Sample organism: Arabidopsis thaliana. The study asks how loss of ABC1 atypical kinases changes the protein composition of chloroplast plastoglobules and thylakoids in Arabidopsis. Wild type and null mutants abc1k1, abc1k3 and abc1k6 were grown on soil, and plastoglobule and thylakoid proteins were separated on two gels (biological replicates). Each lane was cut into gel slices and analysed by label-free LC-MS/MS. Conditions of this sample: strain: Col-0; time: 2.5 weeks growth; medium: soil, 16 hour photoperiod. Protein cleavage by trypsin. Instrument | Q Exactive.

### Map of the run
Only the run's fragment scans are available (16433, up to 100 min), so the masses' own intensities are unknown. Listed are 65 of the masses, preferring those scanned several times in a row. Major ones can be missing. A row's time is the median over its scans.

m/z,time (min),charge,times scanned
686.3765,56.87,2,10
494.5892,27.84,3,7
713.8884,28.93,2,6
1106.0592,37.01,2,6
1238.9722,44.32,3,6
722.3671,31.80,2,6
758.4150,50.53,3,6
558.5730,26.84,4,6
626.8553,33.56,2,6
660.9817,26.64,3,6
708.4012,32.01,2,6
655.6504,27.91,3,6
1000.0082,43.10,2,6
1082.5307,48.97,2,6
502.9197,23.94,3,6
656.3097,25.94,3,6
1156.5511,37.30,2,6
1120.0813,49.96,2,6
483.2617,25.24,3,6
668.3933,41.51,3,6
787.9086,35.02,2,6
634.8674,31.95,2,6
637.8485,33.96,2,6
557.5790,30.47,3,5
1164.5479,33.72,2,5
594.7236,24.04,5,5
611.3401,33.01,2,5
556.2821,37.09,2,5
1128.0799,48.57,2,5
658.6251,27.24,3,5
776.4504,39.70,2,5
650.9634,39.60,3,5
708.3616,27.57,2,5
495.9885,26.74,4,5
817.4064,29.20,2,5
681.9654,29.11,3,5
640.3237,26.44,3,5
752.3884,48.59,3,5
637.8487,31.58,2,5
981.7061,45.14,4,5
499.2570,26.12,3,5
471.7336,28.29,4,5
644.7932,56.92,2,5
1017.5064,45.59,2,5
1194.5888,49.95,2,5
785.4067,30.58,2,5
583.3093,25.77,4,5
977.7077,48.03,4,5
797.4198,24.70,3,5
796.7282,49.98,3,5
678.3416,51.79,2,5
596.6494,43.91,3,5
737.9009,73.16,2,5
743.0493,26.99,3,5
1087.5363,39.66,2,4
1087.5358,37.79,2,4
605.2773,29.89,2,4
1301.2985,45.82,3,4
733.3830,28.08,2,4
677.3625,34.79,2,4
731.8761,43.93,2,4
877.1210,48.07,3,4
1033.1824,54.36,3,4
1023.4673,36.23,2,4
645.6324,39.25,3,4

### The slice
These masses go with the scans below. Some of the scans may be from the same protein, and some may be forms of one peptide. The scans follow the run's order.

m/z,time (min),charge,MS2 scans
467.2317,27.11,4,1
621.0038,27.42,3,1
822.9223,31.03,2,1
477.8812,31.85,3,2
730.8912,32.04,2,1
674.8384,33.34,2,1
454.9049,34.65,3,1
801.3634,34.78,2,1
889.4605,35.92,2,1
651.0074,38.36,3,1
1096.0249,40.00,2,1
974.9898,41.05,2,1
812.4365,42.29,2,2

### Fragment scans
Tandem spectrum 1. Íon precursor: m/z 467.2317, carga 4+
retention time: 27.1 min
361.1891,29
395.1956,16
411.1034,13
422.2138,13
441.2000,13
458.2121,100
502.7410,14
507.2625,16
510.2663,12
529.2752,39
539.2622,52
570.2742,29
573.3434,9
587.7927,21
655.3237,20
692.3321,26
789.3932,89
Matched peaks:
mz,ion
361.1891,y3+ +ADR
529.2752,y5+ +AP
692.3321,y6+ +Y
789.3932,y7+ +P
395.1956,y7++
539.2622,b10++
587.7927,b11++ +P
Peptide candidates: {"GLGM[Oxidation]HVITHDPYAPADR": "90%"}

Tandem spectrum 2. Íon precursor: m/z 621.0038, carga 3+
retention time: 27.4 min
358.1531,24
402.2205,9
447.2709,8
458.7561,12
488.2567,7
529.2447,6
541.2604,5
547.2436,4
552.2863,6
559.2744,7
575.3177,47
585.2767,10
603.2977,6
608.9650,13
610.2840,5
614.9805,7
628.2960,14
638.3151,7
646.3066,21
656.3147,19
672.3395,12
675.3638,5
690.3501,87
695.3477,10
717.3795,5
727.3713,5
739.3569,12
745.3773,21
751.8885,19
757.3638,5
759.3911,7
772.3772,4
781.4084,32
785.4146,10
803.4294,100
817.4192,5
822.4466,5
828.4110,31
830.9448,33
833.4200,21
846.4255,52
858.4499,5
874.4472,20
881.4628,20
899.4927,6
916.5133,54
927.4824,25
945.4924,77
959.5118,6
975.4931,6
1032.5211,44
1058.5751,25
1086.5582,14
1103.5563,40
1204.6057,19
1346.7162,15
Matched peaks:
mz,ion
575.3177,y6+
690.3501,y7+ +D
803.4294,y8+ +L
402.2205,y8++
916.5133,y9+ +I
458.7561,y9++
781.4084,y15++
830.9448,y16++ +V
881.4628,y17++ +T
745.3773,b7+
846.4255,b8+ +T
945.4924,b9+ +V
1058.5751,b10+ +I
672.3395,y7-H2O+
785.4146,y8-H2O+
899.4927,y9-NH3+
727.3713,b7-H2O+
828.4110,b8-H2O+
927.4824,b9-H2O+
717.3795,a7+
Peptide candidates: {"VTVSKDDTVILDGAGDKK": "99%"}

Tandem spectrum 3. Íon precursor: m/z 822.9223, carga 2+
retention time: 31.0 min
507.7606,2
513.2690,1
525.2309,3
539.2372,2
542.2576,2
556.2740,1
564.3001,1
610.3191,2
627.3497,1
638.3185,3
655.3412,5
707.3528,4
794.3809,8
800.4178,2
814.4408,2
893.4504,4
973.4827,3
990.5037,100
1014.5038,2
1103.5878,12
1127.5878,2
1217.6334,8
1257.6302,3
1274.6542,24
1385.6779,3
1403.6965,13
Matched peaks:
mz,ion
707.3528,y6+
794.3809,y7+ +S
893.4504,y8+ +V
990.5037,y9+ +P
1103.5878,y10+ +L
1217.6334,y11+ +N
1274.6542,y12+ +G
1403.6965,y13+ +E
542.2576,b6+
655.3412,b7+ +L
973.4827,y9-NH3+
1257.6302,y12-NH3+
1385.6779,y13-H2O+
525.2309,b6-NH3+
638.3185,b7-NH3+
627.3497,a7+
Peptide candidates: {"AAVEGNLPVSGQYSPR": "99%"}

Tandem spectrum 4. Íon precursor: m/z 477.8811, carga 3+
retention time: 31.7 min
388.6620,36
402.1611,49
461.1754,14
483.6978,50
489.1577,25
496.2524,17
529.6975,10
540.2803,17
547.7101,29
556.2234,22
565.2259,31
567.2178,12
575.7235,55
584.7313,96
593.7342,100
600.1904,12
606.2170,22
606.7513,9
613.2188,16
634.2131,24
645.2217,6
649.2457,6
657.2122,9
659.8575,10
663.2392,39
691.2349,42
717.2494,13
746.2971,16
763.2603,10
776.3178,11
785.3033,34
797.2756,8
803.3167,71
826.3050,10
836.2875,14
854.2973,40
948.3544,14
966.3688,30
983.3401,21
Matched peaks: none made
Peptide candidates: unknown

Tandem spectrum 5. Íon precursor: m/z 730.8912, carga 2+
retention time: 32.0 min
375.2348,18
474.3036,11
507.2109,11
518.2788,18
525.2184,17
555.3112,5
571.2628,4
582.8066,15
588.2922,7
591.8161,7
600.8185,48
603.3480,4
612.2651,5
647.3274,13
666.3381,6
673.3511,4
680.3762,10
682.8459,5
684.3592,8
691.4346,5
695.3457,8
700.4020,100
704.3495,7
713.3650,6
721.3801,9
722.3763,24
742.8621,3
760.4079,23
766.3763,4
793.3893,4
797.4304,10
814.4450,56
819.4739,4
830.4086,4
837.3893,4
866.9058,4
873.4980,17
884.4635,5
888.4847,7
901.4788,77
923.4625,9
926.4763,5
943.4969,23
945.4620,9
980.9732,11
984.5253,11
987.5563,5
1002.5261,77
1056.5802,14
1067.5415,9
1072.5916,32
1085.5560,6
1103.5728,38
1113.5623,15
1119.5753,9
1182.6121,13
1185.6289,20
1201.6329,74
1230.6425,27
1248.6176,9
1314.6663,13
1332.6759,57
Matched peaks:
mz,ion
518.2788,y4+
647.3274,y5+ +E
760.4079,y6+ +L
873.4980,y7+ +I
1072.5916,y9+ +AQ
1201.6329,y10+ +E
1332.6759,y11+ +M
814.4450,b7+
943.4969,b8+ +E
1056.5802,b9+ +L
1185.6289,b10+ +E
1314.6663,b11+ +E
984.5253,y8-NH3+
571.2628,b5-NH3+
797.4304,b7-NH3+
926.4763,b8-NH3+
722.3763,precursor-NH3++
Peptide candidates: {"KMEAQILELEEK": "99%"}

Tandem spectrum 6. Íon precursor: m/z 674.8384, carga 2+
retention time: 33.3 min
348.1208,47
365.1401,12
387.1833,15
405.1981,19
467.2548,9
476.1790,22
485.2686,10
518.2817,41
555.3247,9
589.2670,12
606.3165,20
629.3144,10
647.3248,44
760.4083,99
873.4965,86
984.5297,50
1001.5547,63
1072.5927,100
Against scan 5, the neutral mass is about 112.11 Da lighter. The peaks in common include that scan's y4+, y5+, y6+, y7+ and y9+.
Matched peaks:
mz,ion
405.1981,y3+ +EEK
518.2817,y4+ +L
647.3248,y5+ +E
760.4083,y6+ +L
873.4965,y7+ +I
1001.5547,y8+ +Q
1072.5927,y9+ +A
348.1208,b3+ +M[Oxidation]EA
476.1790,b4+ +Q
589.2670,b5+ +I
387.1833,y3-H2O+
629.3144,y5-H2O+
984.5297,y8-NH3+
Peptide candidates: {"M[Oxidation]EAQILELEEK": "99%"}

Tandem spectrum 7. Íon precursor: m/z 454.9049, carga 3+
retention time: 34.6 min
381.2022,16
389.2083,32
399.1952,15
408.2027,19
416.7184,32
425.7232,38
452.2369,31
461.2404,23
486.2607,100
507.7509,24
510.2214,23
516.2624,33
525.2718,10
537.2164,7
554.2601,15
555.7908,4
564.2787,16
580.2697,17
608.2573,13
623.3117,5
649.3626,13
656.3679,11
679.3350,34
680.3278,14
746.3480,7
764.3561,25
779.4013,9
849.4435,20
Matched peaks:
mz,ion
510.2214,y4+
623.3117,y5+ +L
680.3278,y6+ +G
779.4013,y7+ +V
425.7232,y8++ +A
461.2404,y9++ +A
525.2718,y10++ +Q
381.2022,y7-H2O++
416.7184,y8-H2O++
452.2369,y9-H2O++
516.2624,y10-H2O++
Peptide candidates: {"EALQAAVGLPVDR plus an aluminium ion in place of three protons (+23.958 Da), site not determined": "90%"}

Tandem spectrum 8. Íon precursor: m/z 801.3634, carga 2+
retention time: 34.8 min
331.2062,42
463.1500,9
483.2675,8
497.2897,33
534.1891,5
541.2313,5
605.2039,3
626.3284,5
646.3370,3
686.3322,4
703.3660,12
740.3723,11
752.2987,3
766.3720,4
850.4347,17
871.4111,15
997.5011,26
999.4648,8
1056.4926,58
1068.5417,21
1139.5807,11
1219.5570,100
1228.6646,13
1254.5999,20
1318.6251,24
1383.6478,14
Matched peaks:
mz,ion
646.3370,y6+
703.3660,y7+ +G
850.4347,y8+ +F
997.5011,y9+ +F
1068.5417,y10+ +A
1139.5807,y11+ +A
1254.5999,y12+ +D
1383.6478,y13+ +E
463.1500,b4+
534.1891,b5+ +A
752.2987,b7+ +AF
686.3322,y7-NH3+
541.2313,b6-CH4SO+
Peptide candidates: {"M[Oxidation]AEDAAFFGDTVPSK": "99%"}
Likely co-fragmented peptide: VALVYGQMNEPPGAR, charge 2, m/z 801.41; its peaks: y6+ 626.3284, y7+ 740.3723, y8+ 871.4111, y10+ 1056.4926, y11+ 1219.5570, y12+ 1318.6251

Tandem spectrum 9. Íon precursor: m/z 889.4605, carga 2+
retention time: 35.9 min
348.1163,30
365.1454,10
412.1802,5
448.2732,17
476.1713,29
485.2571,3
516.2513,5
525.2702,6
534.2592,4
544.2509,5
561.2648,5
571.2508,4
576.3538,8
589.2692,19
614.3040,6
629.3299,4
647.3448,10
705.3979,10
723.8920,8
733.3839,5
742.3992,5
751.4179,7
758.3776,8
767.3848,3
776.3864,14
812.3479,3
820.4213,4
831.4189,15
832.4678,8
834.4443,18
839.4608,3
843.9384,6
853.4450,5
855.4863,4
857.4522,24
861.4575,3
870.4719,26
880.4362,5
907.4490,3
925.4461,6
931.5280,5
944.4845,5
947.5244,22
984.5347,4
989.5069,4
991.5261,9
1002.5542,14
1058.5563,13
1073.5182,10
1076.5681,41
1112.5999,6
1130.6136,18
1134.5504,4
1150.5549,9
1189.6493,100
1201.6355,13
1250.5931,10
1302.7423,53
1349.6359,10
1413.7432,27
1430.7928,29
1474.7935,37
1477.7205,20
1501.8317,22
Compared with scan 6, this peptide measures about 429.24 Da heavier. Shared peaks include scan 6's b5+. Moved by the same mass: scan 6's y3+ to 834.4443 (y7+ here), y4+ to 947.5244 (y8+ here), y5+ to 1076.5681 (y9+ here), y6+ to 1189.6493 (y10+ here), y7+ to 1302.7423 (y11+ here).
Matched peaks:
mz,ion
576.3538,y5+
705.3979,y6+ +E
834.4443,y7+ +E
947.5244,y8+ +L
1076.5681,y9+ +E
1189.6493,y10+ +L
1302.7423,y11+ +I
1430.7928,y12+ +Q
1501.8317,y13+ +A
751.4179,y13++
589.2692,b5+
944.4845,b8+ +LEL
1073.5182,b9+ +E
1477.7205,b12+ +EKF
1058.5563,y9-H2O+
525.2702,b5-CH4SO+
571.2508,b5-H2O+
534.2592,EEKF internal
Peptide candidates: {"M[Oxidation]EAQILELEEKFPGK": "99%"}

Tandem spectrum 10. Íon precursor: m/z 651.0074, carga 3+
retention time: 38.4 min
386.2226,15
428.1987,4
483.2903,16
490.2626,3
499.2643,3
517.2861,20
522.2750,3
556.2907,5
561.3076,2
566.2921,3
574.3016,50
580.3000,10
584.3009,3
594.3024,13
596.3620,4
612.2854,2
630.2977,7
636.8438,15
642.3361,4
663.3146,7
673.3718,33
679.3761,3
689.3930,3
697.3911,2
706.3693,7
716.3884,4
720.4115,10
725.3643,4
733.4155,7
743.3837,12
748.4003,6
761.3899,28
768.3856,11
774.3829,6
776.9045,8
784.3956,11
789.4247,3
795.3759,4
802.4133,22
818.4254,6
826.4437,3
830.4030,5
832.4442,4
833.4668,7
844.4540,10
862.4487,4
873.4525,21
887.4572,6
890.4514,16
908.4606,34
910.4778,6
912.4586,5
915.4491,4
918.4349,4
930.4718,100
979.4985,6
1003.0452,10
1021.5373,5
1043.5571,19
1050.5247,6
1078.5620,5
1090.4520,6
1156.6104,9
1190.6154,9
Matched peaks:
mz,ion
517.2861,y4+
574.3016,y5+ +G
673.3718,y6+ +V
802.4133,y7+ +E
873.4525,y8+ +A
930.4718,y9+ +G
1043.5571,y10+ +I
522.2750,y10++
1190.6154,y11+ +F
761.3899,b7+
908.4606,b8+ +F
1021.5373,b9+ +I
1078.5620,b10+ +G
499.2643,y4-H2O+
556.2907,y5-H2O+
784.3956,y7-H2O+
912.4586,y9-H2O+
630.2977,b6-H2O+
697.3911,b7-CH4SO+
743.3837,b7-H2O+
890.4514,b8-H2O+
566.2921,b11-H2O++
Peptide candidates: {"EKGM[Oxidation]SVIFIGAEVGPWSK": "90%"}

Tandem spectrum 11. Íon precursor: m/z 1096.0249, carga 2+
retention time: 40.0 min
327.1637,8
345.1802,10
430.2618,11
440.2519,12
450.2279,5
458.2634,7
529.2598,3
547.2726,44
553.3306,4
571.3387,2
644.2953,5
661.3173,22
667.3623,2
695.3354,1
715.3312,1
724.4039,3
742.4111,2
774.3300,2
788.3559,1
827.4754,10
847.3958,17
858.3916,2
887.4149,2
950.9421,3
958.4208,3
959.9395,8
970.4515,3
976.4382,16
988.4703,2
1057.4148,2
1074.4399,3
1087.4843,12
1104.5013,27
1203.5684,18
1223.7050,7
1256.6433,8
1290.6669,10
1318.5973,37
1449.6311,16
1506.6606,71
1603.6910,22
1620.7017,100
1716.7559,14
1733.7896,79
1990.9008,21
Matched peaks:
mz,ion
450.2279,y4+
547.2726,y5+ +P
661.3173,y6+ +N
847.3958,y7+ +W
976.4382,y8+ +E
1104.5013,y9+ +Q
1203.5684,y10+ +V
1318.5973,y11+ +D
1449.6311,y12+ +M
1506.6606,y13+ +G
1620.7017,y14+ +N
1733.7896,y15+ +I
1990.9008,y18+ +SGI
345.1802,b4+
458.2634,b5+ +I
571.3387,b6+ +I
742.4111,b8+ +NG
988.4703,b10+ +MD
529.2598,y5-H2O+
644.2953,y6-NH3+
958.4208,y8-H2O+
1087.4843,y9-NH3+
1603.6910,y14-NH3+
1716.7559,y15-NH3+
858.3916,y15-H2O++
327.1637,b4-H2O+
440.2519,b5-H2O+
553.3306,b6-H2O+
724.4039,b8-H2O+
Peptide candidates: {"TVSGIINGMDVQEWNPSTDK": "99%"}

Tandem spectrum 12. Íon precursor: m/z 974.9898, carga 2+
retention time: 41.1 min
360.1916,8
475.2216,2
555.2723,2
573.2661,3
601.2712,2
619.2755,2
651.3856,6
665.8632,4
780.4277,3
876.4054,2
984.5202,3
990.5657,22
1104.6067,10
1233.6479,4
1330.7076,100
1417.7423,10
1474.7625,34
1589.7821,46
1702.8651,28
Matched peaks:
mz,ion
651.3856,y5+
780.4277,y6+ +E
990.5657,y8+ +PI
1104.6067,y9+ +N
1233.6479,y10+ +E
1330.7076,y11+ +P
665.8632,y11++
1417.7423,y12+ +S
1474.7625,y13+ +G
1589.7821,y14+ +D
1702.8651,y15+ +L
360.1916,b3+ +M[Oxidation]VL
475.2216,b4+ +D
619.2755,b6+ +GS
601.2712,b6-H2O+
Peptide candidates: {"M[Oxidation]VLDGSPENPIEYITVR": "99%"}

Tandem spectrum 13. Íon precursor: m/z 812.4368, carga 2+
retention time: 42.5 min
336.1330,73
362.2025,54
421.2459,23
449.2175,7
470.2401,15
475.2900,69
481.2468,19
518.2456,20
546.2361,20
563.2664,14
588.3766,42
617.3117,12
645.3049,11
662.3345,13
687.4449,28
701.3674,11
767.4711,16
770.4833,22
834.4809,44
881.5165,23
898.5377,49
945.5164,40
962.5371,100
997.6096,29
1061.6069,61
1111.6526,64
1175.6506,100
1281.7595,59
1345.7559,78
Matched peaks:
mz,ion
362.2025,y4+
475.2900,y5+ +L
588.3766,y6+ +I
687.4449,y7+ +V
834.4809,y8+ +M[Oxidation]
962.5371,y9+ +Q
1061.6069,y10+ +V
1175.6506,y11+ +N
1345.7559,y13+ +GL
563.2664,b5+
662.3345,b6+ +V
770.4833,y8-CH4SO+
898.5377,y9-CH4SO+
945.5164,y9-NH3+
997.6096,y10-CH4SO+
1111.6526,y11-CH4SO+
1281.7595,y13-CH4SO+
546.2361,b5-NH3+
645.3049,b6-NH3+
Peptide candidates: {"FMGLNVQM[Oxidation]VILGTGK": "99%"}

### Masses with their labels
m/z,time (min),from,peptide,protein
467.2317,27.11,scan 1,GLGM[Oxidation]HVITHDPYAPADR,PGDH3
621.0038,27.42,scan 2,VTVSKDDTVILDGAGDKK,CPN60
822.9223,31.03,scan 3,AAVEGNLPVSGQYSPR,PGD1
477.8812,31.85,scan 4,unknown,-
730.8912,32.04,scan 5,KMEAQILELEEK,GBSS1
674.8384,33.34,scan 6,M[Oxidation]EAQILELEEK,GBSS1
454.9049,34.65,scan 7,"EALQAAVGLPVDR plus an aluminium ion in place of three protons (+23.958 Da), site not determined",GBSS1
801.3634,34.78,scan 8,M[Oxidation]AEDAAFFGDTVPSK,HXK1
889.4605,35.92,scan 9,M[Oxidation]EAQILELEEKFPGK,GBSS1
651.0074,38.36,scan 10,EKGM[Oxidation]SVIFIGAEVGPWSK,GBSS1
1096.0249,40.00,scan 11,TVSGIINGMDVQEWNPSTDK,GBSS1
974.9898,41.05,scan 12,M[Oxidation]VLDGSPENPIEYITVR,PGDH3
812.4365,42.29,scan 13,FMGLNVQM[Oxidation]VILGTGK,GBSS1

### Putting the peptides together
- Scans 1 and 12: 2 peptides of D-3-phosphoglycerate dehydrogenase 3, chloroplastic (PGDH3, Q9LT69). These scans cover residues 206-222 and 453-469 of its 588 residues.
- Scans 5, 6, 7, 9, 10, 11 and 13: 7 peptides of Granule-bound starch synthase 1, chloroplastic/amyloplastic (GBSS1, Q9MAQ0). These scans cover residues 81-98, 348-367, 387-399, 426-440 and 442-457 of its 610 residues.